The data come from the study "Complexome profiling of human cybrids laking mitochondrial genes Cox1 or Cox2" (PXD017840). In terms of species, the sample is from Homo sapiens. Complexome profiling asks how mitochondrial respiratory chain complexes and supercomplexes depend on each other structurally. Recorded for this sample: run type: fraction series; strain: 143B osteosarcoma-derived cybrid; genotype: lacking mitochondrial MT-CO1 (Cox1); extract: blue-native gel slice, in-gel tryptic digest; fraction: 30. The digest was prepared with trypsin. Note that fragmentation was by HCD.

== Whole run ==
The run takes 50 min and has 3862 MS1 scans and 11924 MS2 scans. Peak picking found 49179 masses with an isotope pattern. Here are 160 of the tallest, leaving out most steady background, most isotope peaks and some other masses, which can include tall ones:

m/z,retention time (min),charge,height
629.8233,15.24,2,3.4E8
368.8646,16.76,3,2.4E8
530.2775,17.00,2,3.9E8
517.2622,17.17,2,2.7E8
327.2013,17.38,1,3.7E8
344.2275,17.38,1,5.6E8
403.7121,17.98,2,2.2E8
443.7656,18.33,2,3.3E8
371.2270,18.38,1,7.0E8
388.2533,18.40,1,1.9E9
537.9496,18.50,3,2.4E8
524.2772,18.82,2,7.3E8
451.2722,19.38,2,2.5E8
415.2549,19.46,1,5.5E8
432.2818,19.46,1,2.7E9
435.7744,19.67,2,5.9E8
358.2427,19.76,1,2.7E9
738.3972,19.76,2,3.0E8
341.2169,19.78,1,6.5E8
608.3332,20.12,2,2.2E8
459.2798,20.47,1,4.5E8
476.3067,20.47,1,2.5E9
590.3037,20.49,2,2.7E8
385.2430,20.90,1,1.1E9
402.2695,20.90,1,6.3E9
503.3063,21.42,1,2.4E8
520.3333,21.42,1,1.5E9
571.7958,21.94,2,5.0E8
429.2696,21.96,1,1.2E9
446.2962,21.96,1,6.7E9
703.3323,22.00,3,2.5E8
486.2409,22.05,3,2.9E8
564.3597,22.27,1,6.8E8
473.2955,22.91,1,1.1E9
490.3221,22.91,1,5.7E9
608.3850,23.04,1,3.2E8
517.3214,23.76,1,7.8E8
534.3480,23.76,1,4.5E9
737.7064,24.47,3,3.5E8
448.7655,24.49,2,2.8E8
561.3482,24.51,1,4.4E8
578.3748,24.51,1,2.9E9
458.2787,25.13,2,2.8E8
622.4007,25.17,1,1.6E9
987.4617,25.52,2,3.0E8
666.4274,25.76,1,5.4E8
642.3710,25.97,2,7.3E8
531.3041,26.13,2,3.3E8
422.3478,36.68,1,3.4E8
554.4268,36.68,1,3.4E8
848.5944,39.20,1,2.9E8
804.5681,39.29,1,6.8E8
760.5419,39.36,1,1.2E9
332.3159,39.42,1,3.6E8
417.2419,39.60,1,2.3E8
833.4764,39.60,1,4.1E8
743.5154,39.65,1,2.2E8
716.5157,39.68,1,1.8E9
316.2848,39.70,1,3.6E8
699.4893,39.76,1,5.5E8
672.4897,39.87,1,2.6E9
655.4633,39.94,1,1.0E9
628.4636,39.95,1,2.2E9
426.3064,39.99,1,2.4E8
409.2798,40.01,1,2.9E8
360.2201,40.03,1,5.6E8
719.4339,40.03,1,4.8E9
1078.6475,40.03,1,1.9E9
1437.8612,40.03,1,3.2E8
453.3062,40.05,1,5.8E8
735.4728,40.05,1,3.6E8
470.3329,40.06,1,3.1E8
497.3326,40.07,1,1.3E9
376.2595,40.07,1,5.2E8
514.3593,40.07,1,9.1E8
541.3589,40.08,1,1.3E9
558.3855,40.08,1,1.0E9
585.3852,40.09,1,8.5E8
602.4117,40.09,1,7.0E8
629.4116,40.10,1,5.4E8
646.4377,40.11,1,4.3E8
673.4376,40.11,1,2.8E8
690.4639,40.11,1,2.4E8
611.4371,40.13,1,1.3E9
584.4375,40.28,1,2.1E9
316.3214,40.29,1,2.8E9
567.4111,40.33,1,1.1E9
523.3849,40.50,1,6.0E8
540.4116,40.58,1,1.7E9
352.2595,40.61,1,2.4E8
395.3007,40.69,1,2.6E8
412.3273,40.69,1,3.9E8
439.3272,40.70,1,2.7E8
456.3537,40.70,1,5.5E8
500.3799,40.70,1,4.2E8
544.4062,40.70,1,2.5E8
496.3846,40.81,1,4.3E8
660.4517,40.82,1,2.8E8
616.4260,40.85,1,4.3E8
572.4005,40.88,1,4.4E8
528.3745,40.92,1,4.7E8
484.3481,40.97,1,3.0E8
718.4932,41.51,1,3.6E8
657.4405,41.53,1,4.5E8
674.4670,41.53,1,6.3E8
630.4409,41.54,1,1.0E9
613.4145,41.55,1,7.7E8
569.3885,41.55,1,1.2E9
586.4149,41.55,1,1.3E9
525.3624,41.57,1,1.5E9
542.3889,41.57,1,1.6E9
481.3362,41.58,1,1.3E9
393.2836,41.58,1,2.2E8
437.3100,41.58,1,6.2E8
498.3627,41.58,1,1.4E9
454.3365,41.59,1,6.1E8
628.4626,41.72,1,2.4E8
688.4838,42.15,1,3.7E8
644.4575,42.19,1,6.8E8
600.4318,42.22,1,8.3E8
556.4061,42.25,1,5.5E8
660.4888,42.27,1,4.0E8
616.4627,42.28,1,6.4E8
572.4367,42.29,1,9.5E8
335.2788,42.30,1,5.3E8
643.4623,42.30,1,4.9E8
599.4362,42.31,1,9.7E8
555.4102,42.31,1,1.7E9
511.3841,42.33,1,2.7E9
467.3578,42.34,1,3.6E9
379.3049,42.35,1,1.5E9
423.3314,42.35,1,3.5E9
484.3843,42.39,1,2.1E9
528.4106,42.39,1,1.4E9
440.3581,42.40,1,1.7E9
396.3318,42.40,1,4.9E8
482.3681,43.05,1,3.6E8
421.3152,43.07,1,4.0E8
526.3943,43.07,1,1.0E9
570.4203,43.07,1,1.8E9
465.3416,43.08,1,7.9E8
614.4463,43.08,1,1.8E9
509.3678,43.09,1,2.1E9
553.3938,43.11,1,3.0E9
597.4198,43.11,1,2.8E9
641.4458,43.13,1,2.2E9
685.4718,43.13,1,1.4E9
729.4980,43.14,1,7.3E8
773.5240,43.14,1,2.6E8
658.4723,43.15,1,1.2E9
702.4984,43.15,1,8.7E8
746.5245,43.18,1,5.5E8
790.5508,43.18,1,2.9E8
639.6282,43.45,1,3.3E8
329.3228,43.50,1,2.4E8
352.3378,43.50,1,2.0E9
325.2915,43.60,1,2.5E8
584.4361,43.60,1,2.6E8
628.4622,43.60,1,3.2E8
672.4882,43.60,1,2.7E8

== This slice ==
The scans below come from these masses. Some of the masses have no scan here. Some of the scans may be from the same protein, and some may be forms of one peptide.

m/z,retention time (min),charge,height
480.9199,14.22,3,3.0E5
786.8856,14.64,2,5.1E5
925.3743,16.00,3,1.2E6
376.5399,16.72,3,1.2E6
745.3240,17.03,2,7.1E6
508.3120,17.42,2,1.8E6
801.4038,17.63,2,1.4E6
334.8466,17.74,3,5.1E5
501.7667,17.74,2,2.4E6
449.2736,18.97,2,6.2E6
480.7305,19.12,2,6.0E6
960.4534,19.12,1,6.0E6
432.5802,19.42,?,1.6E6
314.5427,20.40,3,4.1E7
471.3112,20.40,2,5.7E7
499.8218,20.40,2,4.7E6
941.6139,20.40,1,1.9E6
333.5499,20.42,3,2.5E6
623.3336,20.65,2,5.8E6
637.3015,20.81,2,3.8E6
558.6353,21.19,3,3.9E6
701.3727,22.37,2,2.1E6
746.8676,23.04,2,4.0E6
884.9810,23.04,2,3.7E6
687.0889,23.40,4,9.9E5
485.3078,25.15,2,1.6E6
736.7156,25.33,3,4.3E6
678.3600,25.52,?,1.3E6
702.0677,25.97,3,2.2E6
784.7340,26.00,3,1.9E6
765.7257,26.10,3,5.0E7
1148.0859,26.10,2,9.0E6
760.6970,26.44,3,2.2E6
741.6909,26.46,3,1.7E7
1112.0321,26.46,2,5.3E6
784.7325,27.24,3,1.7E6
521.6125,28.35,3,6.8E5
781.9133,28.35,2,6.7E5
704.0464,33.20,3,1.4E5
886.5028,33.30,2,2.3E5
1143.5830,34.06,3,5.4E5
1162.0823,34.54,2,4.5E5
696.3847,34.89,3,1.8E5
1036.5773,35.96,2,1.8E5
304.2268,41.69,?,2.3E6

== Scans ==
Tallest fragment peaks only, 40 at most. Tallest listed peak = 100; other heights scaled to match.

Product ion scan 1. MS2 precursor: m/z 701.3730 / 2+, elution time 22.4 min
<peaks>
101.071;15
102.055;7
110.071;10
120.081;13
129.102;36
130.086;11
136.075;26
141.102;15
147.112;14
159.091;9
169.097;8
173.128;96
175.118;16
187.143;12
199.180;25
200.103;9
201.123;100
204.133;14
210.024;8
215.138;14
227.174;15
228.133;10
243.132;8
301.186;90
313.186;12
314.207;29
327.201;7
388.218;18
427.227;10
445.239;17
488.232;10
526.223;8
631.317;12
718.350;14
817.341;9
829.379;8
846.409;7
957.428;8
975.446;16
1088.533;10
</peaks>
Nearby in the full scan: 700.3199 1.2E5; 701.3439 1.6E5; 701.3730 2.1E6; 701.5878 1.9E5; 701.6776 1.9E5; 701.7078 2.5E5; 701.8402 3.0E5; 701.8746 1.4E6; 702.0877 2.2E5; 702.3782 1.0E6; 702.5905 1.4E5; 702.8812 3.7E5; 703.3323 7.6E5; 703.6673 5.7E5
Peaks accounted for: nothing assigned
Peptide: unassigned

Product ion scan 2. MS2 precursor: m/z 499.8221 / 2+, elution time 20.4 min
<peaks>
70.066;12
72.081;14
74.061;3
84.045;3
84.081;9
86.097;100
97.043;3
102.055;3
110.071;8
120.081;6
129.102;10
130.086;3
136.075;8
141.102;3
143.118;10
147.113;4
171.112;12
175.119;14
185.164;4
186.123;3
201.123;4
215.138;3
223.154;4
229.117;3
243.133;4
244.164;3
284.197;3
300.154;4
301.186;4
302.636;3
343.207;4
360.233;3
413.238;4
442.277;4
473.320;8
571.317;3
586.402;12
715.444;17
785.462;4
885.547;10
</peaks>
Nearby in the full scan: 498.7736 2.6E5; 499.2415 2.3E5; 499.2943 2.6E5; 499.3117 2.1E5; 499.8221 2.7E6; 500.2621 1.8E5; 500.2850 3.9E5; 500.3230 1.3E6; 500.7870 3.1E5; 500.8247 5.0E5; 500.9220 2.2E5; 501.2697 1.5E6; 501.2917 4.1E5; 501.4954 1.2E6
Peaks accounted for:
| m/z | ion |
|---|---|
| 175.119 | y1 |
| 360.233 | y2 |
| 473.320 | y3 |
| 586.402 | y4 |
| 715.444 | y5 |
| 885.547 | y7 |
| 171.112 | b2 |
| 284.197 | b3 |
| 413.238 | b4 |
| 343.207 | y2-NH3 |
| 143.118 | a2 |
| 215.138 | IE-CO internal |
| 243.133 | IE internal |
| 300.154 | GIE internal |
| 84.045 | E-H2O immonium |
| 86.097 | L/I immonium |
| 102.055 | E immonium |
Peptide: IGIEIIK(cam)R
Reliability: 90%

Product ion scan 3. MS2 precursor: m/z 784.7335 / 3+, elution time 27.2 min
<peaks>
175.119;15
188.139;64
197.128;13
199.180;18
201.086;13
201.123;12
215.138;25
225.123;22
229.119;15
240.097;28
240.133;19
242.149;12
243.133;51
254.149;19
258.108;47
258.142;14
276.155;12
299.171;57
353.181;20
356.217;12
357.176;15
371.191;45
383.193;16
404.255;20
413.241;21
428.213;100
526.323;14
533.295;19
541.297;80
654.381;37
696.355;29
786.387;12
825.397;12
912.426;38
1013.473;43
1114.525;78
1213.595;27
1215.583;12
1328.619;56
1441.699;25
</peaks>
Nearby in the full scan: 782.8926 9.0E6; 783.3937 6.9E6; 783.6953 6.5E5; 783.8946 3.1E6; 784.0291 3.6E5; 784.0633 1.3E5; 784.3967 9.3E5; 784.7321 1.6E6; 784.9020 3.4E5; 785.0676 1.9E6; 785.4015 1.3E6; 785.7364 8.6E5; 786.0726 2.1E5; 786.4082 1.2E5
Peaks accounted for:
| m/z | ion |
|---|---|
| 276.155 | y2 |
| 533.295 | y4 |
| 696.355 | y5 |
| 825.397 | y6 |
| 912.426 | y7 |
| 1013.473 | y8 |
| 1114.525 | y9 |
| 1213.595 | y10 |
| 1328.619 | y11 |
| 1441.699 | y12 |
| 299.171 | b2 |
| 428.213 | b3 |
| 541.297 | b4 |
| 654.381 | b5 |
| 258.142 | y2-H2O |
| 201.123 | VT internal |
| 215.138 | EI-CO internal |
| 225.123 | EI-H2O internal |
| 229.119 | LD internal |
| 240.097 | QE-H2O internal |
| 242.149 | QL internal |
| 243.133 | EI internal |
| 258.108 | QE internal |
| 353.181 | QEI-H2O internal |
| 356.217 | EII internal |
| 357.176 | QLD internal |
| 371.191 | QEI internal |
Peptide: (cam)-IQEIIEQLDVTTSEYEKEK
Reliability: 70%
Other possibilities: IQE(cam)IIEQLDVTTSEYEKEK, probability 5%
The fragments leave the site open.

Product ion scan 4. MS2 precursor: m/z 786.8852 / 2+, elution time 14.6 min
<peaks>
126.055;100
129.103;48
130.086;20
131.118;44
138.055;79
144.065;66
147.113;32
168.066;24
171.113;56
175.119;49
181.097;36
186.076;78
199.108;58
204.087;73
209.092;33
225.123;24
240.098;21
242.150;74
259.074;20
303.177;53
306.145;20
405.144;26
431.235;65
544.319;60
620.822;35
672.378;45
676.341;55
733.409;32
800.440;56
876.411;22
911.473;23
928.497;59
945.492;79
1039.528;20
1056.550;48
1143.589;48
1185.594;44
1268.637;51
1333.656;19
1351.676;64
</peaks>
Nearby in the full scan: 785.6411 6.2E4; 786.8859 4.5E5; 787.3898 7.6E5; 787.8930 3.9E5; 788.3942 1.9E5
Peaks accounted for: nothing assigned
Peptide: unknown

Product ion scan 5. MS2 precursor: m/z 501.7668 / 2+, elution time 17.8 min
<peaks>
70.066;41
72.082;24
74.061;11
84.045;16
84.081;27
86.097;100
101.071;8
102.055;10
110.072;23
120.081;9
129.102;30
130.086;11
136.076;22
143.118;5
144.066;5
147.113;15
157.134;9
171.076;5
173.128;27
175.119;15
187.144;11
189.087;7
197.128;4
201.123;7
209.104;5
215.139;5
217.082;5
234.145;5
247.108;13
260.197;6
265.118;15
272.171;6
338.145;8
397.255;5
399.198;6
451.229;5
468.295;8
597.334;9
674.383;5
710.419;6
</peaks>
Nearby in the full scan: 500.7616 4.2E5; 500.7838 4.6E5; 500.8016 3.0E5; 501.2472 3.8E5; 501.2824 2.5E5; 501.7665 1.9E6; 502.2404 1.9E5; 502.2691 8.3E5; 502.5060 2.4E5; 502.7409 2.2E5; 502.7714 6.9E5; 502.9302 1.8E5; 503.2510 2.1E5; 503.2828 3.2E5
Peaks accounted for:
| m/z | ion |
|---|---|
| 147.113 | y1 |
| 260.197 | y2 |
| 397.255 | y3 |
| 468.295 | y4 |
| 597.334 | y5 |
| 710.419 | y6 |
| 129.102 | y1-H2O |
| 130.086 | y1-NH3 |
| 102.055 | a1 |
| 265.118 | a2 |
| 209.104 | AH internal |
| 338.145 | EAH internal |
| 451.229 | LEAH internal |
| 84.045 | E-H2O immonium |
| 84.081 | K-NH3 immonium |
| 86.097 | L/I immonium |
| 110.072 | H immonium |
| 136.076 | Y immonium |
Peptide: EYLEAHLK
Reliability: 99%

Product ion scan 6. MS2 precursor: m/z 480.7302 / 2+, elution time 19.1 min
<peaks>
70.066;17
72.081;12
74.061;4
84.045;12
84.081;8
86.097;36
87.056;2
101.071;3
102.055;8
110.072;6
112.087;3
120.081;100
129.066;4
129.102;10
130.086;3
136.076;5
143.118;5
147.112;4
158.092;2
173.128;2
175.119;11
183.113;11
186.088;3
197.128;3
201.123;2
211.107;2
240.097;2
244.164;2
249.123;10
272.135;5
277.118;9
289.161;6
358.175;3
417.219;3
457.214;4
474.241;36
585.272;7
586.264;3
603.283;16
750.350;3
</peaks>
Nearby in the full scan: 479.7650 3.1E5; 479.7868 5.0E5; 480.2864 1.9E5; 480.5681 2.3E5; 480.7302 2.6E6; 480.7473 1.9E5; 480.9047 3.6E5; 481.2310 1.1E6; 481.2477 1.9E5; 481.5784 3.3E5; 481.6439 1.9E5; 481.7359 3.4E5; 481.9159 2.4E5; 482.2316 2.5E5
Peaks accounted for:
| m/z | ion |
|---|---|
| 175.119 | y1 |
| 289.161 | y2 |
| 417.219 | y3 |
| 474.241 | y4 |
| 603.283 | y5 |
| 750.350 | y6 |
| 211.107 | b2 |
| 358.175 | b3 |
| 158.092 | y1-NH3 |
| 272.135 | y2-NH3 |
| 457.214 | y4-NH3 |
| 585.272 | y5-H2O |
| 84.045 | a1 |
| 183.113 | a2 |
| 186.088 | GQ internal |
| 249.123 | FE-CO internal |
| 277.118 | FE internal |
| 72.081 | V immonium |
| 87.056 | N immonium |
| 101.071 | Q immonium |
| 102.055 | E immonium |
| 112.087 | R-NH3 immonium |
| 120.081 | F immonium |
Peptide: (pyro)-QVFEGQNR
Reliability: 99%

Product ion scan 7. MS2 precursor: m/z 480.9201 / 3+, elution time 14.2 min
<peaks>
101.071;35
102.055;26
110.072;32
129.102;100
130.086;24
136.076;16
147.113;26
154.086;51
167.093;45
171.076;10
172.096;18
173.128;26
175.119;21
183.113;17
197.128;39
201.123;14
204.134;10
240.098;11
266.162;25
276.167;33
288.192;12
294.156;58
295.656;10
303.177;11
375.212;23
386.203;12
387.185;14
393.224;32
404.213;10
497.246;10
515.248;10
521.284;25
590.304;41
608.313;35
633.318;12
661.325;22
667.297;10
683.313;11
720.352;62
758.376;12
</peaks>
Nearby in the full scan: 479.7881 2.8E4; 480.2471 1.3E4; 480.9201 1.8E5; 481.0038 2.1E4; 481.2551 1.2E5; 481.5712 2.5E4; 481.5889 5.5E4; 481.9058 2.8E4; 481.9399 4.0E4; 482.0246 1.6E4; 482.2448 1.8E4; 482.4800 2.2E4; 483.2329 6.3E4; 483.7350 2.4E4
Peaks accounted for:
| m/z | ion |
|---|---|
| 147.113 | y1 |
| 404.213 | y3 |
| 633.318 | y5 |
| 720.352 | y6 |
| 294.156 | b2 |
| 393.224 | b3 |
| 521.284 | b4 |
| 608.313 | b5 |
| 129.102 | y1-H2O |
| 130.086 | y1-NH3 |
| 386.203 | y3-H2O |
| 387.185 | y3-NH3 |
| 515.248 | y4-NH3 |
| 375.212 | b3-H2O |
| 590.304 | b5-H2O |
| 295.656 | b5-H2O^2+ |
| 167.093 | a1 |
| 266.162 | a2 |
| 173.128 | SI-CO internal |
| 183.113 | SI-H2O internal |
| 201.123 | SI internal |
| 101.071 | Q immonium |
| 102.055 | E immonium |
| 110.072 | H immonium |
Peptide: H(cam)VVQSISTQQEK
Reliability: 45%
Other possibilities: (cam)-HVVQSISTQQEK, probability 25%
The fragments leave the site open.

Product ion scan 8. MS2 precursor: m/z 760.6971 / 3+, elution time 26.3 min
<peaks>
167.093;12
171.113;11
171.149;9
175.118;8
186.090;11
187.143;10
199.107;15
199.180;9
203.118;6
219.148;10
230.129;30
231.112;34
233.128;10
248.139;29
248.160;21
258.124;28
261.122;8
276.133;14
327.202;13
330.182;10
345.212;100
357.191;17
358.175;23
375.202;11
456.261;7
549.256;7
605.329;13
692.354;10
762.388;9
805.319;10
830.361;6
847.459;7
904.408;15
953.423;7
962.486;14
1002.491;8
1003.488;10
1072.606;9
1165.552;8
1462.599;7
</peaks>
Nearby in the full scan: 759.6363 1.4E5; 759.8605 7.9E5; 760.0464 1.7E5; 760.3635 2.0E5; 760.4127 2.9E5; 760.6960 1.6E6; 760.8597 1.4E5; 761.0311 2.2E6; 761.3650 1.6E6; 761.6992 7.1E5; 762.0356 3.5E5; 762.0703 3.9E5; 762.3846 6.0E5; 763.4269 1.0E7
Peaks accounted for:
| m/z | ion |
|---|---|
| 248.160 | y2 |
| 345.212 | y3 |
| 605.329 | y5 |
| 692.354 | y6 |
| 1002.491 | y8 |
| 1165.552 | y9 |
| 276.133 | b2 |
| 375.202 | b3 |
| 327.202 | y3-H2O |
| 258.124 | b2-H2O |
| 357.191 | b3-H2O |
| 358.175 | b3-NH3 |
| 456.261 | b4-H2O |
| 549.256 | b9-H2O^2+ |
| 248.139 | a2 |
| 171.113 | PT-CO internal |
| 199.107 | PT internal |
| 233.128 | PY-CO internal |
| 261.122 | PY internal |
| 1003.488 | y8 isotope |
Peptide: QFVVFEGNH(cam)YFYSPYPTK
Reliability: 60%
Other possibilities: QFVVFE(cam)GNHYFYSPYPTK, probability 15%
The fragments leave the site open.

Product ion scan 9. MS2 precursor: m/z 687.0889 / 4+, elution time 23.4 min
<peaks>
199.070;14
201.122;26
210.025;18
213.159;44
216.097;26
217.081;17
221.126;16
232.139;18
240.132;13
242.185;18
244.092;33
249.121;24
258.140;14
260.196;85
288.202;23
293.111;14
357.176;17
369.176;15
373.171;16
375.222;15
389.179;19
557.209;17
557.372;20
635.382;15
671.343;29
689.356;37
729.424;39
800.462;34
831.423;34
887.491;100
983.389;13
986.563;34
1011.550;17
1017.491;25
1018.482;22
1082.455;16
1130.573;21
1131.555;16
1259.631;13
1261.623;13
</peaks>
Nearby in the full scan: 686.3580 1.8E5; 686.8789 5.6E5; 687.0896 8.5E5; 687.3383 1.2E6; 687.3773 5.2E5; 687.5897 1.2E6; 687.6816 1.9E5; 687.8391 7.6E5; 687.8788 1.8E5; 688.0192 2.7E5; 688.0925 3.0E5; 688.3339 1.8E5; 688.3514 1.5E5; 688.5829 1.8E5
Peaks accounted for:
| m/z | ion |
|---|---|
| 260.196 | y2 |
| 375.222 | y3 |
| 635.382 | y5 |
| 213.159 | b2 |
| 242.185 | y2-H2O |
| 1131.555 | b13-CH4SO |
Peptide: LVSGM(ox)QHPGSAGGVYETTQH(cam)FIDIK
Reliability: 10%
Other possibilities: LVSGM(ox)QH(cam)PGSAGGVYETTQHFIDIK, probability 10%; LVSGM(ox)QHPGSAGGVYE(cam)TTQHFIDIK, probability 5%
The fragments leave the site open.

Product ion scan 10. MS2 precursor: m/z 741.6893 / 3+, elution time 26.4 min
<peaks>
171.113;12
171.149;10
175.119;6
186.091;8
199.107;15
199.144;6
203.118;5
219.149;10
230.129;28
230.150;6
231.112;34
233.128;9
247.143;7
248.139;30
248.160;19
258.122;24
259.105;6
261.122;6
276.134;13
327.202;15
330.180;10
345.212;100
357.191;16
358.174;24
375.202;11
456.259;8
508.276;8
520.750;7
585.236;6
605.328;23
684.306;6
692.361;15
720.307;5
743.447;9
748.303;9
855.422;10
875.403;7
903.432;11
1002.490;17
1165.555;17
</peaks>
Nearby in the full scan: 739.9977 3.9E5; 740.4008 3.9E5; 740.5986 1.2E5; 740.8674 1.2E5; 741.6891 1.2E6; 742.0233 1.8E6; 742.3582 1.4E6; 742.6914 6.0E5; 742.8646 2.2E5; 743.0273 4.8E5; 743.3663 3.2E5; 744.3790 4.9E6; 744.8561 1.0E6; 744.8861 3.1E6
Peaks accounted for:
| m/z | ion |
|---|---|
| 248.160 | y2 |
| 345.212 | y3 |
| 508.276 | y4 |
| 605.328 | y5 |
| 692.361 | y6 |
| 855.422 | y7 |
| 1002.490 | y8 |
| 1165.555 | y9 |
| 875.403 | y14^2+ |
| 276.134 | b2 |
| 375.202 | b3 |
| 230.150 | y2-H2O |
| 327.202 | y3-H2O |
| 258.122 | b2-H2O |
| 259.105 | b2-NH3 |
| 357.191 | b3-H2O |
| 358.174 | b3-NH3 |
| 456.259 | b4-H2O |
| 903.432 | b8-H2O |
| 520.750 | b9-H2O^2+ |
| 248.139 | a2 |
| 171.113 | PT-CO internal |
| 171.149 | VV-CO internal |
| 199.107 | PT internal |
| 199.144 | VV internal |
| 219.149 | FV-CO internal |
| 233.128 | PY-CO internal |
| 247.143 | FV internal |
| 261.122 | PY internal |
Peptide: QFVVFEGNHYFYSPYPTK
Reliability: 99%

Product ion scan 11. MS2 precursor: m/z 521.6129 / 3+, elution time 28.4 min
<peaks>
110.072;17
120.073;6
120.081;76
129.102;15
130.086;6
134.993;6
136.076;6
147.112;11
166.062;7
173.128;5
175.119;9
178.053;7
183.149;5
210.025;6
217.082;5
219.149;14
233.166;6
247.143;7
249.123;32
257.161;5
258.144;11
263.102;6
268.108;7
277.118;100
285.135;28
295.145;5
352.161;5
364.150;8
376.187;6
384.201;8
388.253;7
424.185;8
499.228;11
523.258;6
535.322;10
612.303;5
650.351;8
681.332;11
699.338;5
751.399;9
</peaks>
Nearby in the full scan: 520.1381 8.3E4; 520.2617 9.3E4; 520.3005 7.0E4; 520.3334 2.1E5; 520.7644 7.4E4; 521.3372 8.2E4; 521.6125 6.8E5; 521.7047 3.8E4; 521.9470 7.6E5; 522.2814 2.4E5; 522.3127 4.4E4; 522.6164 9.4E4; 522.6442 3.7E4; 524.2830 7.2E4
Peaks accounted for:
| m/z | ion |
|---|---|
| 147.112 | y1 |
| 388.253 | y3 |
| 535.322 | y4 |
| 650.351 | y5 |
| 751.399 | y6 |
| 285.135 | b2 |
| 384.201 | b3 |
| 499.228 | b4 |
| 612.303 | b5 |
| 699.338 | b6 |
| 129.102 | y1-H2O |
| 130.086 | y1-NH3 |
| 257.161 | y2-H2O |
| 258.144 | y2-NH3 |
| 681.332 | b6-H2O |
| 217.082 | TD internal |
| 263.102 | DF internal |
| 352.161 | HVD internal |
| 364.150 | TDF internal |
| 376.187 | DFI internal |
| 110.072 | H immonium |
| 120.081 | F immonium |
Peptide: FHVDISLTDFIQK
Reliability: 99%

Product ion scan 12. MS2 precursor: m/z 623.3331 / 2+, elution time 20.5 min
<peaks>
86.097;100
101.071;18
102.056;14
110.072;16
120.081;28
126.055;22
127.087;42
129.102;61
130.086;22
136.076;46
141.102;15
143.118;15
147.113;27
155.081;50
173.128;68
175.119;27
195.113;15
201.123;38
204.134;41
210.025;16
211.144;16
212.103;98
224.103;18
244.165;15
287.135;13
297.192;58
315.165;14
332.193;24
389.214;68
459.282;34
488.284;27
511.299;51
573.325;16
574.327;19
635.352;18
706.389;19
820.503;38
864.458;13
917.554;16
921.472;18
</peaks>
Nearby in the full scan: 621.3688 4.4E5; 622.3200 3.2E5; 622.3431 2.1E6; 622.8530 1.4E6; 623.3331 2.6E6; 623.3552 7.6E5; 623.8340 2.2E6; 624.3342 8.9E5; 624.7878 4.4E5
Peaks accounted for:
| m/z | ion |
|---|---|
| 175.119 | y1 |
| 921.472 | y7 |
| 155.081 | b2 |
| 212.103 | b3 |
| 332.193 | b7-NH3^2+ |
| 127.087 | a2 |
| 86.097 | L/I immonium |
| 101.071 | Q immonium |
| 102.056 | E immonium |
| 120.081 | F immonium |
Peptide: GPGLVKQEDFR
Reliability: 50%
Other possibilities: PNM(ox)ISLLEQGK, probability 15%
More than one peptide fits the precursor and some of the fragments.

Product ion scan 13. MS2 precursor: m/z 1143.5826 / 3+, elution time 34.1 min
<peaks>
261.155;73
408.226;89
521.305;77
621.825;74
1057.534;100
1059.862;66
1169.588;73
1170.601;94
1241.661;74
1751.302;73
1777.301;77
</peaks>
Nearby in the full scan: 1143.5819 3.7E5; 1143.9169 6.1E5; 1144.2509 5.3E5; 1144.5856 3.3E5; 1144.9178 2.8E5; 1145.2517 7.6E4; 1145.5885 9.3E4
Peaks accounted for:
| m/z | ion |
|---|---|
| 261.155 | y2 |
| 408.226 | y3 |
| 521.305 | y4 |
| 1169.588 | y10 |
| 1057.534 | b10 |
| 1170.601 | b11 |
| 1241.661 | b12 |
Peptide: (cam)-KPPTFGDASVIALELLNSGYEFDEGSIIFNK
Reliability: 25%
Other possibilities: KPPTFGD(cam)ASVIALELLNSGYEFDEGSIIFNK, probability 5%
The fragments leave the site open.

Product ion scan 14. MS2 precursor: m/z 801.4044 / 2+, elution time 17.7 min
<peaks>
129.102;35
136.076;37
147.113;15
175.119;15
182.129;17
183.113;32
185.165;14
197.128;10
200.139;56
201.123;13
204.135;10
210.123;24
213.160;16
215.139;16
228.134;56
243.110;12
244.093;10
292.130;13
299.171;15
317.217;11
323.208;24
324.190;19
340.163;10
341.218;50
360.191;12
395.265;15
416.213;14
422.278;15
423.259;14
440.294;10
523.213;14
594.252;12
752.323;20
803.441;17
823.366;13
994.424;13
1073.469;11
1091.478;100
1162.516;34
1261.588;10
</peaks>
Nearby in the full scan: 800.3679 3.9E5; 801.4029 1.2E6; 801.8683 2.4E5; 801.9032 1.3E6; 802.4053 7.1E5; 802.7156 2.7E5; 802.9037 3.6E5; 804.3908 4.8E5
Peaks accounted for:
| m/z | ion |
|---|---|
| 147.113 | y1 |
| 523.213 | y4 |
| 594.252 | y5 |
| 752.323 | y7 |
| 823.366 | y8 |
| 994.424 | y10 |
| 1091.478 | y11 |
| 1162.516 | y12 |
| 1261.588 | y13 |
| 228.134 | b2 |
| 341.218 | b3 |
| 129.102 | y1-H2O |
| 1073.469 | y11-H2O |
| 210.123 | b2-H2O |
| 323.208 | b3-H2O |
| 324.190 | b3-NH3 |
| 422.278 | b4-H2O |
| 423.259 | b4-NH3 |
| 200.139 | a2 |
| 185.165 | VL-CO internal |
| 213.160 | VL internal |
| 243.110 | GNA internal |
| 340.163 | APGN internal |
Peptide: QVLVAPGNAGTAC(cam)SEK
Reliability: 99%

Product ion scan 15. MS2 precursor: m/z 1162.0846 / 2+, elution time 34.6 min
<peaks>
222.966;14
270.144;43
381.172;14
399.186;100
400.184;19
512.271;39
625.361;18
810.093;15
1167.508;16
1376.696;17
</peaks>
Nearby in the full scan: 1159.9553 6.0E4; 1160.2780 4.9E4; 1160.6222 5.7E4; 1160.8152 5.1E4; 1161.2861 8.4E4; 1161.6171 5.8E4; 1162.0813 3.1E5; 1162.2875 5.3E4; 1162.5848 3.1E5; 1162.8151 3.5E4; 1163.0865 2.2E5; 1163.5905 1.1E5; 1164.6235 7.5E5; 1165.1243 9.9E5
Peaks accounted for:
| m/z | ion |
|---|---|
| 270.144 | b2 |
| 399.186 | b3 |
| 512.271 | b4 |
| 625.361 | b5 |
| 381.172 | b3-H2O |
Peptide: (fo)-IQEIIEQLDVTTSEYEKEK
Reliability: 40%

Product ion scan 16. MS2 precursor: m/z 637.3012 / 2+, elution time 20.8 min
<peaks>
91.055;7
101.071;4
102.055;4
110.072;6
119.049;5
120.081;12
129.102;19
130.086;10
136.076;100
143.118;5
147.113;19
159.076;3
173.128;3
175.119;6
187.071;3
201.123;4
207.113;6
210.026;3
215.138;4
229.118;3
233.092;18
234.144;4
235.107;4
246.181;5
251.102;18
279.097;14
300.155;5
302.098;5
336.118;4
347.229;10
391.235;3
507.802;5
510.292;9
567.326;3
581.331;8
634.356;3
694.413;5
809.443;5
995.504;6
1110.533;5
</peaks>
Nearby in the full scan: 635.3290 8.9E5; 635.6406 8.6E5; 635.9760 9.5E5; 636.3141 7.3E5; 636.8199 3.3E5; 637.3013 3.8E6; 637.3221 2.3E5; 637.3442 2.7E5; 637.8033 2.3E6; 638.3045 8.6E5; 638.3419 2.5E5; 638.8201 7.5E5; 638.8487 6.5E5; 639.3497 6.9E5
Peaks accounted for:
| m/z | ion |
|---|---|
| 147.113 | y1 |
| 246.181 | y2 |
| 347.229 | y3 |
| 510.292 | y4 |
| 581.331 | y5 |
| 694.413 | y6 |
| 809.443 | y7 |
| 995.504 | y9 |
| 1110.533 | y10 |
| 279.097 | b2 |
| 336.118 | b3 |
| 129.102 | y1-H2O |
| 130.086 | y1-NH3 |
| 251.102 | a2 |
| 159.076 | GE-CO internal |
| 173.128 | TV-CO internal |
| 187.071 | GE internal |
| 201.123 | TV internal |
| 207.113 | AY-CO internal |
| 229.118 | DL internal |
| 235.107 | AY internal |
| 300.155 | DLA internal |
| 302.098 | DGE internal |
| 102.055 | E immonium |
| 136.076 | Y immonium |
Peptide: YDGEDLAYTVK
Reliability: 99%

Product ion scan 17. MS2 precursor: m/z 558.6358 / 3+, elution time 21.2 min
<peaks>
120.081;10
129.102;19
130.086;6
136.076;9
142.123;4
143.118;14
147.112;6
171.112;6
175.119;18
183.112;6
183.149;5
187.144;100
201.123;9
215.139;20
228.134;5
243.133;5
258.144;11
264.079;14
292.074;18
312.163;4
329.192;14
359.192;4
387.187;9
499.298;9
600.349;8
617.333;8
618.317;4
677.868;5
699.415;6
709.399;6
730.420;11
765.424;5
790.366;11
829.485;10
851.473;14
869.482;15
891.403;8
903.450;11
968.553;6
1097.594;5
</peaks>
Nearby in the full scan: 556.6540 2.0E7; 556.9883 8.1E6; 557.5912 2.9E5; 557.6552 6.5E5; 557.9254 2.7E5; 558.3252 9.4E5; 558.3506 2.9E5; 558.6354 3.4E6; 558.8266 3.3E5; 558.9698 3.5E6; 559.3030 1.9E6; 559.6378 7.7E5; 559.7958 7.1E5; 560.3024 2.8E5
Peaks accounted for: nothing assigned
Peptide: no confident match

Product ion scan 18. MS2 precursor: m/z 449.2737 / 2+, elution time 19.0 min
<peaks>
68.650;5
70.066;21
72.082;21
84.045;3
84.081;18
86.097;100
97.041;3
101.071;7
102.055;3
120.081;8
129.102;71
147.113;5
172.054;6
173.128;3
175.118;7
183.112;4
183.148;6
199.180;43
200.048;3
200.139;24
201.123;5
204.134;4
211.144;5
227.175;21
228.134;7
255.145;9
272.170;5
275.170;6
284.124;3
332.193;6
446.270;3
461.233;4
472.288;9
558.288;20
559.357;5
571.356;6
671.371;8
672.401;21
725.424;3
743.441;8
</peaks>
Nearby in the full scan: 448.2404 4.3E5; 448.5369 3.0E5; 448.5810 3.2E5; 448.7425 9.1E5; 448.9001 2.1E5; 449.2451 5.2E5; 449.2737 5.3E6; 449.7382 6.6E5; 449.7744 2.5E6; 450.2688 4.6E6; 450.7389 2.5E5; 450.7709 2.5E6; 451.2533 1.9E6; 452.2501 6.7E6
Peaks accounted for:
| m/z | ion |
|---|---|
| 147.113 | y1 |
| 275.170 | y3 |
| 461.233 | y4 |
| 558.288 | y5 |
| 671.371 | y6 |
| 227.175 | b2 |
| 129.102 | y1-H2O |
| 200.139 | y2-H2O |
| 201.123 | y2-NH3 |
| 199.180 | a2 |
| 183.148 | LP-CO internal |
| 211.144 | LP internal |
| 284.124 | PE(cam) internal |
| 70.066 | P immonium |
| 84.081 | K-NH3 immonium |
| 86.097 | L/I immonium |
Peptide: IILPE(cam)GAK
Reliability: 65%

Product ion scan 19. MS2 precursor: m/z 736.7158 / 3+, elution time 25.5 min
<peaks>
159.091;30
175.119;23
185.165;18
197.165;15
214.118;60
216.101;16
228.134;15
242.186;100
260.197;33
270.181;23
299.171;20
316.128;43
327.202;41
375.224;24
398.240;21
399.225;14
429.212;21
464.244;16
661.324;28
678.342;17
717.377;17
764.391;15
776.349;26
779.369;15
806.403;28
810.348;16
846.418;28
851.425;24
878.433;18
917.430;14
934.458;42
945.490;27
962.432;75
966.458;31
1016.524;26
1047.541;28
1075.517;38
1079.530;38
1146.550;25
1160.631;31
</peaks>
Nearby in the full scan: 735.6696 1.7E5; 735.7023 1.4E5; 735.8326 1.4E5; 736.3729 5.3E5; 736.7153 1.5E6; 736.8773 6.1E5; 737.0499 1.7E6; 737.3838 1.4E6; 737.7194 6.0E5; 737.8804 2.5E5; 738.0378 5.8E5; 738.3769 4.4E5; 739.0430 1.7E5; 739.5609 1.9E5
Peaks accounted for:
| m/z | ion |
|---|---|
| 260.197 | y2 |
| 375.224 | y3 |
| 717.377 | y6 |
| 846.418 | y7 |
| 945.490 | y8 |
| 1016.524 | y9 |
| 270.181 | b2 |
| 399.225 | b3 |
| 1079.530 | b9 |
| 464.244 | y8-H2O^2+ |
| 966.458 | b17-NH3^2+ |
| 242.186 | a2 |
| 299.171 | NIA internal |
| 398.240 | NIAV internal |
| 159.091 | W immonium |
Peptide: (cam)-VIEVSHWGNIAVEENVDLK
Reliability: 70%

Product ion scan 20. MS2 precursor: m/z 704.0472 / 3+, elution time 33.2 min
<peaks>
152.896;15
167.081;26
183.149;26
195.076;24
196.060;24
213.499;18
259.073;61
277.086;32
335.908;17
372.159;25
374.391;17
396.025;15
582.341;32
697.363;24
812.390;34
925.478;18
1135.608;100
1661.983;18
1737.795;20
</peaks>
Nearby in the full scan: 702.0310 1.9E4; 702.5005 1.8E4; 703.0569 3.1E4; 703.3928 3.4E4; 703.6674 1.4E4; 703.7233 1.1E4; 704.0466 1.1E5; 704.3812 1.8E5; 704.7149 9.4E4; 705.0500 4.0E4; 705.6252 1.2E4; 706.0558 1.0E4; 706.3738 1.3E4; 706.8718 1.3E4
Peaks accounted for:
| m/z | ion |
|---|---|
| 582.341 | y4 |
| 697.363 | y5 |
| 812.390 | y6 |
| 925.478 | y7 |
| 1135.608 | y9 |
| 277.086 | b2 |
| 259.073 | b2-H2O |
| 372.159 | b3-H2O |
Peptide: EM(ox)LGSSLIKPLLDDFLFR
Reliability: 90%

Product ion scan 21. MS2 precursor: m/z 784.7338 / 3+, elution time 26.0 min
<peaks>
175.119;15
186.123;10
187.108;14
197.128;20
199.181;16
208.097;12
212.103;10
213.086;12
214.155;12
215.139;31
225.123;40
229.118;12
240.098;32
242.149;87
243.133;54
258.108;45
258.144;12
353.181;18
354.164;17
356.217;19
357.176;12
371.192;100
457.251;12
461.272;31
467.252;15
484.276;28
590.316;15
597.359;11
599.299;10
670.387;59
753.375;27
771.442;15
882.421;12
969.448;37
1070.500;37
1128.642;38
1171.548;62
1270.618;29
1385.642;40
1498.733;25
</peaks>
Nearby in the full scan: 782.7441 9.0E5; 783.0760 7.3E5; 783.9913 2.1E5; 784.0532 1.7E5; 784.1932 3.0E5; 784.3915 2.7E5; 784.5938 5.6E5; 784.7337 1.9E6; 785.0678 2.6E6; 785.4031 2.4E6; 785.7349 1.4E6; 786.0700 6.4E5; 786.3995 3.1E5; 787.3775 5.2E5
Peaks accounted for:
| m/z | ion |
|---|---|
| 461.272 | y3 |
| 590.316 | y4 |
| 753.375 | y5 |
| 882.421 | y6 |
| 969.448 | y7 |
| 1070.500 | y8 |
| 1171.548 | y9 |
| 1270.618 | y10 |
| 1385.642 | y11 |
| 1498.733 | y12 |
| 242.149 | b2 |
| 371.192 | b3 |
| 484.276 | b4 |
| 597.359 | b5 |
| 258.144 | y2-H2O |
| 225.123 | b2-NH3 |
| 353.181 | b3-H2O |
| 354.164 | b3-NH3 |
| 467.252 | b4-NH3 |
| 214.155 | a2 |
| 215.139 | EI-CO internal |
| 229.118 | LD internal |
| 240.098 | QE-H2O internal |
| 243.133 | EI internal |
| 258.108 | QE internal |
| 356.217 | EII internal |
| 357.176 | QLD internal |
Peptide: IQEIIEQLDVTTSEYEK(cam)EK
Reliability: 55%
Other possibilities: IQEIIEQLDVTTSEYEKEK(cam), probability 10%; IQEIIEQLDVTTSEYEKE(cam)K, probability 5%
The fragments leave the site open.

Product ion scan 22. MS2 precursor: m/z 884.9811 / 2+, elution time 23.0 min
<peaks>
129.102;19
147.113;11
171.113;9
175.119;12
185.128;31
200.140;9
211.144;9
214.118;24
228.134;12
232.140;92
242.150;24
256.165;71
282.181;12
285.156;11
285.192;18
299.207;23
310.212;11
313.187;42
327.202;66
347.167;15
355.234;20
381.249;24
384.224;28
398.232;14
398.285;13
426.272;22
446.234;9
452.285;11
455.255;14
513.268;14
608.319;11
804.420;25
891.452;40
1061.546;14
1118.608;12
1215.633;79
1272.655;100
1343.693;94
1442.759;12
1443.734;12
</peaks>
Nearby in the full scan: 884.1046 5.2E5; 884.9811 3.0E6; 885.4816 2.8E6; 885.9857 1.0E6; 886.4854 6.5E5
Peaks accounted for:
| m/z | ion |
|---|---|
| 175.119 | y1 |
| 232.140 | y2 |
| 347.167 | y3 |
| 446.234 | y4 |
| 804.420 | y8 |
| 891.452 | y9 |
| 1215.633 | y13 |
| 608.319 | y13^2+ |
| 1272.655 | y14 |
| 1343.693 | y15 |
| 1442.759 | y16 |
| 185.128 | b2 |
| 256.165 | b3 |
| 327.202 | b4 |
| 426.272 | b5 |
| 299.207 | a4 |
| 171.113 | AV internal |
| 214.118 | AAA internal |
| 228.134 | VAG internal |
| 242.150 | AAV internal |
| 313.187 | AAAV internal |
Peptide: LAAAVAGPGGLSGSTLVDGR
Reliability: 99%

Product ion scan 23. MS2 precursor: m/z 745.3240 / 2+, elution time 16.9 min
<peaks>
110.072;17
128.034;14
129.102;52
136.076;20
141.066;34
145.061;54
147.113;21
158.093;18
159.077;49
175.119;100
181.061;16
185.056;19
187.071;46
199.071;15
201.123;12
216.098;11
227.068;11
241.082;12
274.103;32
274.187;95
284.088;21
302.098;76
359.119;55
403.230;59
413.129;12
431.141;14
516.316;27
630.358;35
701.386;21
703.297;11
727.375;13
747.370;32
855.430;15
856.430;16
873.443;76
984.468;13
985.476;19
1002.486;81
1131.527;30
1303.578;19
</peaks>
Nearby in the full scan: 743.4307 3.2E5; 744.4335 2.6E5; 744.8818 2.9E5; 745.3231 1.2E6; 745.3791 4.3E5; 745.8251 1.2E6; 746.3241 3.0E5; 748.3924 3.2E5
Peaks accounted for:
| m/z | ion |
|---|---|
| 175.119 | y1 |
| 274.187 | y2 |
| 403.230 | y3 |
| 516.316 | y4 |
| 630.358 | y5 |
| 873.443 | y7 |
| 1002.486 | y8 |
| 1131.527 | y9 |
| 1303.578 | y10 |
| 187.071 | b2 |
| 359.119 | b3 |
| 158.093 | y1-NH3 |
| 727.375 | y6-NH3 |
| 855.430 | y7-H2O |
| 984.468 | y8-H2O |
| 159.077 | a2 |
| 274.103 | ED(cam)-CO internal |
| 284.088 | ED(cam)-H2O internal |
| 302.098 | ED(cam) internal |
| 413.129 | ED(cam)E-H2O internal |
| 431.141 | ED(cam)E internal |
| 856.430 | y7-H2O isotope |
Peptide: GED(cam)EEENNLEVR
Reliability: 65%
Other possibilities: GEDE(cam)EENNLEVR, probability 5%
The fragments leave the site open.

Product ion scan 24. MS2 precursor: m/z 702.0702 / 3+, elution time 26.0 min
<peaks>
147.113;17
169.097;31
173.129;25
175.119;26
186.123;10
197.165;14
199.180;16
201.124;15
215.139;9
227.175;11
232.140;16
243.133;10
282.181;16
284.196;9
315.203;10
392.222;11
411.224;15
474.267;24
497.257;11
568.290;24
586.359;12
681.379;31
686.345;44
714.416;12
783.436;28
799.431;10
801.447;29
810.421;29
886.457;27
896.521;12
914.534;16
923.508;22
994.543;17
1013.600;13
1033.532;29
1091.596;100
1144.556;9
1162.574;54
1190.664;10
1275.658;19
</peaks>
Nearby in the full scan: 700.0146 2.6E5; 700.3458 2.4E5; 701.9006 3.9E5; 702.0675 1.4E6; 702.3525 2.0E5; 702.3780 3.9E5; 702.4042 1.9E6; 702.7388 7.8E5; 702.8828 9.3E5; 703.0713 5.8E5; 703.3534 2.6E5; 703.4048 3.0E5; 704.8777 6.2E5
Peaks accounted for:
| m/z | ion |
|---|---|
| 175.119 | y1 |
| 497.257 | y4 |
| 568.290 | y5 |
| 681.379 | y6 |
| 810.421 | y7 |
| 923.508 | y8 |
| 994.543 | y9 |
| 1091.596 | y10 |
| 1190.664 | y11 |
| 186.123 | b1 |
| 586.359 | b5 |
| 714.416 | b6 |
| 801.447 | b7 |
| 914.534 | b8 |
| 1013.600 | b9 |
| 282.181 | b2-NH3 |
| 783.436 | b7-H2O |
| 392.222 | b7-H2O^2+ |
| 896.521 | b8-H2O |
| 169.097 | PA internal |
| 173.129 | IS-CO internal |
| 201.124 | IS internal |
| 215.139 | LE-CO internal |
| 243.133 | LE internal |
| 411.224 | PALE internal |
Peptide: (cam)-KISSIQSIVPALEIANAHR
Reliability: 70%
Other possibilities: K(cam)ISSIQSIVPALEIANAHR, probability 15%
The fragments leave the site open.

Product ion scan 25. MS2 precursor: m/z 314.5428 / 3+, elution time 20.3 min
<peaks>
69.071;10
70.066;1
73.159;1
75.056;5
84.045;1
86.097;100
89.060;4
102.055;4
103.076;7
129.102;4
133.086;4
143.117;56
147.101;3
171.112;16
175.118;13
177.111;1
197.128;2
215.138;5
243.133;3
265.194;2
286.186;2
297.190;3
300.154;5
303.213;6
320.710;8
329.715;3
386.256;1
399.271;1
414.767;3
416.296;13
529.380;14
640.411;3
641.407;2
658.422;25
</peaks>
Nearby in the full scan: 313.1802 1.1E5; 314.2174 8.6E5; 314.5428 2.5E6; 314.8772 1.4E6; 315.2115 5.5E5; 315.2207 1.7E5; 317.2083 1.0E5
Relative to scan 2, the neutral mass is about 57.02 Da lighter. Shared peaks include scan 2's b2 and y1. Shifted by that mass: scan 2's y2 to 303.213, y3 to 416.296, y4 to 529.380, y5 to 658.422.
Peaks accounted for:
| m/z | ion |
|---|---|
| 175.118 | y1 |
| 303.213 | y2 |
| 416.296 | y3 |
| 529.380 | y4 |
| 265.194 | y4^2+ |
| 658.422 | y5 |
| 329.715 | y5^2+ |
| 386.256 | y6^2+ |
| 414.767 | y7^2+ |
| 171.112 | b2 |
| 286.186 | y2-NH3 |
| 399.271 | y3-NH3 |
| 640.411 | y5-H2O |
| 320.710 | y5-H2O^2+ |
| 143.117 | a2 |
| 215.138 | IE-CO internal |
| 243.133 | IE internal |
| 300.154 | GIE internal |
| 84.045 | E-H2O immonium |
| 86.097 | L/I immonium |
| 102.055 | E immonium |
Peptide: IGIEIIKR
Reliability: 99%

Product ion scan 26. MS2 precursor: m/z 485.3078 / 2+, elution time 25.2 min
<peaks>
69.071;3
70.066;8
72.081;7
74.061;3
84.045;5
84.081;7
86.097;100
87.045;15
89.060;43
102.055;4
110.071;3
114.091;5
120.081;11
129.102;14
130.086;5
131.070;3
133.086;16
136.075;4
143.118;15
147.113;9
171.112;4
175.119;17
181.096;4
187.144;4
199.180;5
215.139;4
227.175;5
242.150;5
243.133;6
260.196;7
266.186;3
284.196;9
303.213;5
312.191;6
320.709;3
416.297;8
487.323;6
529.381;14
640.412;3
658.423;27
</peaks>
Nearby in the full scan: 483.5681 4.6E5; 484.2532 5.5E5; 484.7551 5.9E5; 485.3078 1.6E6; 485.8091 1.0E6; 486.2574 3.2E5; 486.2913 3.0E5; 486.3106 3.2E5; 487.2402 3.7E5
Relative to scan 25, the neutral mass is about 27.99 Da heavier. Shared peaks include scan 25's y1, y2, y3, y4 and y5.
Peaks accounted for:
| m/z | ion |
|---|---|
| 175.119 | y1 |
| 303.213 | y2 |
| 416.297 | y3 |
| 529.381 | y4 |
| 658.423 | y5 |
| 312.191 | b3 |
| 640.412 | y5-H2O |
| 320.709 | y5-H2O^2+ |
| 181.096 | b2-H2O |
| 114.091 | a1 |
| 171.112 | a2 |
| 284.196 | a3 |
| 199.180 | II-CO internal |
| 215.139 | IE-CO internal |
| 227.175 | II internal |
| 243.133 | IE internal |
| 84.045 | E-H2O immonium |
| 84.081 | K-NH3 immonium |
| 86.097 | L/I immonium |
| 102.055 | E immonium |
Peptide: (fo)-IGIEIIKR
Reliability: 85%

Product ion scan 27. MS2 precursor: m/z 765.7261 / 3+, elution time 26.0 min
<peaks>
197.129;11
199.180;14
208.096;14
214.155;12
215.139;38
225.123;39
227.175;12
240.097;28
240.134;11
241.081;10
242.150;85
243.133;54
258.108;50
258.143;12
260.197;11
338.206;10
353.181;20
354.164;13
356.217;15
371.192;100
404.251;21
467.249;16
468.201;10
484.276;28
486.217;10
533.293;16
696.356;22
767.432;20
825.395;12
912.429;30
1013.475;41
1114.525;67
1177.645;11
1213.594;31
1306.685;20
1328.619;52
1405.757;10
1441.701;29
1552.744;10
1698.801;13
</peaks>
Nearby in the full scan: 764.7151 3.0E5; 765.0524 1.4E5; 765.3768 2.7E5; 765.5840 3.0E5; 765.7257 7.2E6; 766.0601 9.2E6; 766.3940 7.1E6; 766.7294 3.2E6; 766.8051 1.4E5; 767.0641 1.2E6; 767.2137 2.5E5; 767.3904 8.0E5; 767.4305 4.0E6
Peaks accounted for:
| m/z | ion |
|---|---|
| 404.251 | y3 |
| 533.293 | y4 |
| 696.356 | y5 |
| 825.395 | y6 |
| 912.429 | y7 |
| 1013.475 | y8 |
| 1114.525 | y9 |
| 1213.594 | y10 |
| 1328.619 | y11 |
| 1441.701 | y12 |
| 1698.801 | y14 |
| 242.150 | b2 |
| 371.192 | b3 |
| 484.276 | b4 |
| 258.143 | y2-H2O |
| 1552.744 | y13-NH3 |
| 225.123 | b2-NH3 |
| 353.181 | b3-H2O |
| 354.164 | b3-NH3 |
| 467.249 | b4-NH3 |
| 214.155 | a2 |
| 199.180 | II-CO internal |
| 215.139 | EI-CO internal |
| 227.175 | II internal |
| 240.097 | QE-H2O internal |
| 243.133 | EI internal |
| 258.108 | QE internal |
| 338.206 | EII-H2O internal |
| 356.217 | EII internal |
| 486.217 | EQLD internal |
Peptide: IQEIIEQLDVTTSEYEKEK
Reliability: 99%

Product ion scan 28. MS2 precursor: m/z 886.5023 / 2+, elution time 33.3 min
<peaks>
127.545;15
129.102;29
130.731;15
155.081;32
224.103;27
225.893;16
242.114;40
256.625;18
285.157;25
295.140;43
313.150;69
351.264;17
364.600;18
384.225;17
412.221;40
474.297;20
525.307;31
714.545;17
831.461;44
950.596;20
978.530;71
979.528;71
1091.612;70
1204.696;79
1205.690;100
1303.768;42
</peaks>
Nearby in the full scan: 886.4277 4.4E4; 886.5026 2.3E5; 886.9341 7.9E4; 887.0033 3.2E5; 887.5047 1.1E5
Peaks accounted for:
| m/z | ion |
|---|---|
| 831.461 | y7 |
| 978.530 | y8 |
| 1091.612 | y9 |
| 1204.696 | y10 |
| 1303.768 | y11 |
| 129.102 | a2 |
| 224.103 | PGS-H2O internal |
| 242.114 | PGS internal |
| 313.150 | PGSA internal |
| 412.221 | PGSAV internal |
| 525.307 | PGSAVL internal |
| 979.528 | y8 isotope |
| 1205.690 | y10 isotope |
Peptide: GVPGSAVLLFEVELVSR
Reliability: 90%

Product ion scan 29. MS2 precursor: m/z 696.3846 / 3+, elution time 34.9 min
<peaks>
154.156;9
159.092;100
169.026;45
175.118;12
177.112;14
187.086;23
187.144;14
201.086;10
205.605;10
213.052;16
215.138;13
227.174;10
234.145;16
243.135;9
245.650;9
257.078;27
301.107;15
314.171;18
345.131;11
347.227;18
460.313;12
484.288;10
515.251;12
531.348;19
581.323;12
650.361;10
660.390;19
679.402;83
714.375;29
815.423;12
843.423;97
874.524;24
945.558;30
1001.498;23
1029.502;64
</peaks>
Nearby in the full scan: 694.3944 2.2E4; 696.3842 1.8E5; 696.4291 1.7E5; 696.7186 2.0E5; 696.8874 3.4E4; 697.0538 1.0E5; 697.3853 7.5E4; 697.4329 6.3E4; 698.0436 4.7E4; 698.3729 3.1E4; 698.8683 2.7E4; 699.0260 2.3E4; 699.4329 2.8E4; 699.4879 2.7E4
Peaks accounted for:
| m/z | ion |
|---|---|
| 234.145 | y2 |
| 347.227 | y3 |
| 460.313 | y4 |
| 531.348 | y5 |
| 660.390 | y6 |
| 874.524 | y8 |
| 945.558 | y9 |
| 484.288 | b4 |
| 714.375 | b6 |
| 843.423 | b7 |
| 1029.502 | b8 |
| 515.251 | b8^2+ |
| 815.423 | a7 |
| 1001.498 | a8 |
| 187.144 | TI-CO internal |
| 201.086 | EA internal |
| 215.138 | TI internal |
| 227.174 | LL internal |
| 243.135 | IE internal |
| 314.171 | IEA internal |
| 159.092 | W immonium |
Peptide: LRVDTEEWIATIEALLSK
Reliability: 99%

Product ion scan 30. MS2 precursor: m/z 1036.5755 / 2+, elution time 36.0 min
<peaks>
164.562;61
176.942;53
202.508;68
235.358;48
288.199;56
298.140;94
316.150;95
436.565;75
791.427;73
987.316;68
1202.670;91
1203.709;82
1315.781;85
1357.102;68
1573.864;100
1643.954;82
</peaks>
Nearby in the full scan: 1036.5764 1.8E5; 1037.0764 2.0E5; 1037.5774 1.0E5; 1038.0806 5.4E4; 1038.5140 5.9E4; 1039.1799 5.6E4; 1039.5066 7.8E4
Peaks accounted for:
| m/z | ion |
|---|---|
| 288.199 | y2 |
| 1202.670 | y10 |
| 1315.781 | y11 |
| 316.150 | b3 |
| 298.140 | b3-H2O |
Peptide: DSLIAGEALSLLVTC(cam)LQLR
Reliability: 60%

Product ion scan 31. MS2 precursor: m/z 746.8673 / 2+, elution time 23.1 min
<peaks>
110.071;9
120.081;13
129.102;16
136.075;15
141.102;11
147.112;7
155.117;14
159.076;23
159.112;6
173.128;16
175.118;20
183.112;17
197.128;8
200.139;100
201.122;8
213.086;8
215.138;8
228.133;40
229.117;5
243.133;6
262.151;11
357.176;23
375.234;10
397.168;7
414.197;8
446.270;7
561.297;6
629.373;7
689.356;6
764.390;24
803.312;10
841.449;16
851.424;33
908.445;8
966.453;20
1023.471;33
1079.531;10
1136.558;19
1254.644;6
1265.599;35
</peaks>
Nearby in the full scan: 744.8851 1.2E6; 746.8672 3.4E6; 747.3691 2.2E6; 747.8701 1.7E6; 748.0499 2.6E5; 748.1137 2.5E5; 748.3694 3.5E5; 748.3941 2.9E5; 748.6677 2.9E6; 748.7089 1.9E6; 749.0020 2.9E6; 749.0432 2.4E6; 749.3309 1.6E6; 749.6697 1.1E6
Peaks accounted for:
| m/z | ion |
|---|---|
| 175.118 | y1 |
| 262.151 | y2 |
| 375.234 | y3 |
| 764.390 | y6 |
| 851.424 | y7 |
| 1023.471 | y8 |
| 1136.558 | y9 |
| 1265.599 | y10 |
| 228.133 | b2 |
| 357.176 | b3 |
| 200.139 | a2 |
| 173.128 | IS-CO internal |
| 183.112 | IS-H2O internal |
| 201.122 | IS internal |
| 215.138 | IE-CO internal |
| 243.133 | IE internal |
| 136.075 | Y immonium |
Peptide: NIEID(cam)SPYEISR
Reliability: 40%
Other possibilities: NIE(cam)IDSPYEISR, probability 30%
The fragments leave the site open.

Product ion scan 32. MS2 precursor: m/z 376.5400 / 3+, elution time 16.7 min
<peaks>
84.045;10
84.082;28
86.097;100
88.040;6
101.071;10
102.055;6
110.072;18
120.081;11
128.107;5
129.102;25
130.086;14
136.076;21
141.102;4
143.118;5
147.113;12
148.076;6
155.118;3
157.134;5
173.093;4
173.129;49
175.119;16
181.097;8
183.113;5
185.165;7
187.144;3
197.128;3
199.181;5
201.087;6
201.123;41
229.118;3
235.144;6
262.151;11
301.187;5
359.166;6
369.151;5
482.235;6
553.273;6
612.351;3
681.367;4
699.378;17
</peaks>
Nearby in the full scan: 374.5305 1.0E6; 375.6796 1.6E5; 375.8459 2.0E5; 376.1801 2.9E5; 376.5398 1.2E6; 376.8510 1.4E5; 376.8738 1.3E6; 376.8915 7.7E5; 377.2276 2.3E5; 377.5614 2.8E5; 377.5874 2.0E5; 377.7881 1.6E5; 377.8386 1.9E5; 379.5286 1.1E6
Peaks accounted for:
| m/z | ion |
|---|---|
| 147.113 | y1 |
| 612.351 | y5 |
| 699.378 | y6 |
| 201.123 | b2 |
| 129.102 | y1-H2O |
| 130.086 | y1-NH3 |
| 681.367 | y6-H2O |
| 183.113 | b2-H2O |
| 173.129 | a2 |
| 229.118 | DL internal |
| 369.151 | SSH(cam) internal |
| 482.235 | LSSH(cam) internal |
| 84.082 | K-NH3 immonium |
| 86.097 | L/I immonium |
| 88.040 | D immonium |
| 110.072 | H immonium |
Peptide: TVDLSSH(cam)LAK
Reliability: 35%

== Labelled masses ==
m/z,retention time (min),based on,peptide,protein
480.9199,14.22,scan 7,H(cam)VVQSISTQQEK (only a guess),"ATP5PB, if the peptide is right"
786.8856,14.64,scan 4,no label,-
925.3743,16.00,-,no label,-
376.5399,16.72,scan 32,TVDLSSH(cam)LAK (only a guess),"RPN1, if the peptide is right"
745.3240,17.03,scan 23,GED(cam)EEENNLEVR (uncertain),"RPN1, if the peptide is right"
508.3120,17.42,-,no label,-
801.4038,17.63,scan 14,QVLVAPGNAGTAC(cam)SEK,GART
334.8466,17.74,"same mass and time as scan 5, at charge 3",EYLEAHLK,USP24
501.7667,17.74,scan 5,EYLEAHLK,USP24
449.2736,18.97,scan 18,IILPE(cam)GAK (uncertain),"RPN1, if the peptide is right"
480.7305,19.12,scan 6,(pyro)-QVFEGQNR,LMAN1
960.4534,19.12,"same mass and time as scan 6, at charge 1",(pyro)-QVFEGQNR,LMAN1
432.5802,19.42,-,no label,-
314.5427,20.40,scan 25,IGIEIIKR,HSPD1
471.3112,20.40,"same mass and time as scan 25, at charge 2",IGIEIIKR,HSPD1
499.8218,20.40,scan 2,IGIEIIK(cam)R,HSPD1
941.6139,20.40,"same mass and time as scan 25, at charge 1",IGIEIIKR,HSPD1
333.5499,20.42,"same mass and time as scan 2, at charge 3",IGIEIIK(cam)R,HSPD1
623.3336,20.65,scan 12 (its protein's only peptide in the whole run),GPGLVKQEDFR (uncertain),"YLPM1, if the peptide is right (rests on one peptide)"
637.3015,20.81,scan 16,YDGEDLAYTVK,FNDC3A
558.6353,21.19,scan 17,no label,-
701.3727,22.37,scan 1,no label,-
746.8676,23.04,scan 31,NIEID(cam)SPYEISR (only a guess),"RPN1, if the peptide is right"
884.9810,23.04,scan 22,LAAAVAGPGGLSGSTLVDGR,USP24
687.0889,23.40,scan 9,LVSGM(ox)QHPGSAGGVYETTQH(cam)FIDIK (only a guess),"LMAN1, if the peptide is right"
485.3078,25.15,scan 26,(fo)-IGIEIIKR,HSPD1
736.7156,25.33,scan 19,(cam)-VIEVSHWGNIAVEENVDLK (uncertain),"RPN1, if the peptide is right"
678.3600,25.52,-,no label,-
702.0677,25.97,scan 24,(cam)-KISSIQSIVPALEIANAHR (site uncertain),HSPD1
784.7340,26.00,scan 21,IQEIIEQLDVTTSEYEK(cam)EK (uncertain),"HSPD1, if the peptide is right"
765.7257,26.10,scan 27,IQEIIEQLDVTTSEYEKEK,HSPD1
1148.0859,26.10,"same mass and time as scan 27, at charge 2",IQEIIEQLDVTTSEYEKEK,HSPD1
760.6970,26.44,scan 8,QFVVFEGNH(cam)YFYSPYPTK (uncertain),"RPN1, if the peptide is right"
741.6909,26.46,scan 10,QFVVFEGNHYFYSPYPTK,RPN1
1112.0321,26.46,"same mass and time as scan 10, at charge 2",QFVVFEGNHYFYSPYPTK,RPN1
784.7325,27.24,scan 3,(cam)-IQEIIEQLDVTTSEYEKEK (uncertain),"HSPD1, if the peptide is right"
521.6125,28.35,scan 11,FHVDISLTDFIQK,KARS1
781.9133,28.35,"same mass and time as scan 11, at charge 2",FHVDISLTDFIQK,KARS1
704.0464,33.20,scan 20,EM(ox)LGSSLIKPLLDDFLFR,USP24
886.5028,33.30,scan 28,GVPGSAVLLFEVELVSR,FKBP10
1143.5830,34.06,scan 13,(cam)-KPPTFGDASVIALELLNSGYEFDEGSIIFNK (only a guess),"ATP5F1C, if the peptide is right"
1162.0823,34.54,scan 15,(fo)-IQEIIEQLDVTTSEYEKEK (only a guess),"HSPD1, if the peptide is right"
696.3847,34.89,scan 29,LRVDTEEWIATIEALLSK,USP24
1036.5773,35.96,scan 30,DSLIAGEALSLLVTC(cam)LQLR (uncertain),"USP24, if the peptide is right"
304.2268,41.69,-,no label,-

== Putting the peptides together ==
- Scans 2, 24, 25, 26 and 27: 3 peptides of 60 kDa heat shock protein, mitochondrial (HSPD1, P10809). These scans cover residues 250-268, 371-389 and 463-470 of its 573 residues. Scans 3, 15 and 21 may belong here too.
- Scans 5, 20, 22 and 29: 4 peptides of Ubiquitin carboxyl-terminal hydrolase 24 (USP24, Q9UPU5). These scans cover residues 682-701, 706-713, 1585-1602 and 2184-2201 of its 2620 residues. Scan 30 may belong here too.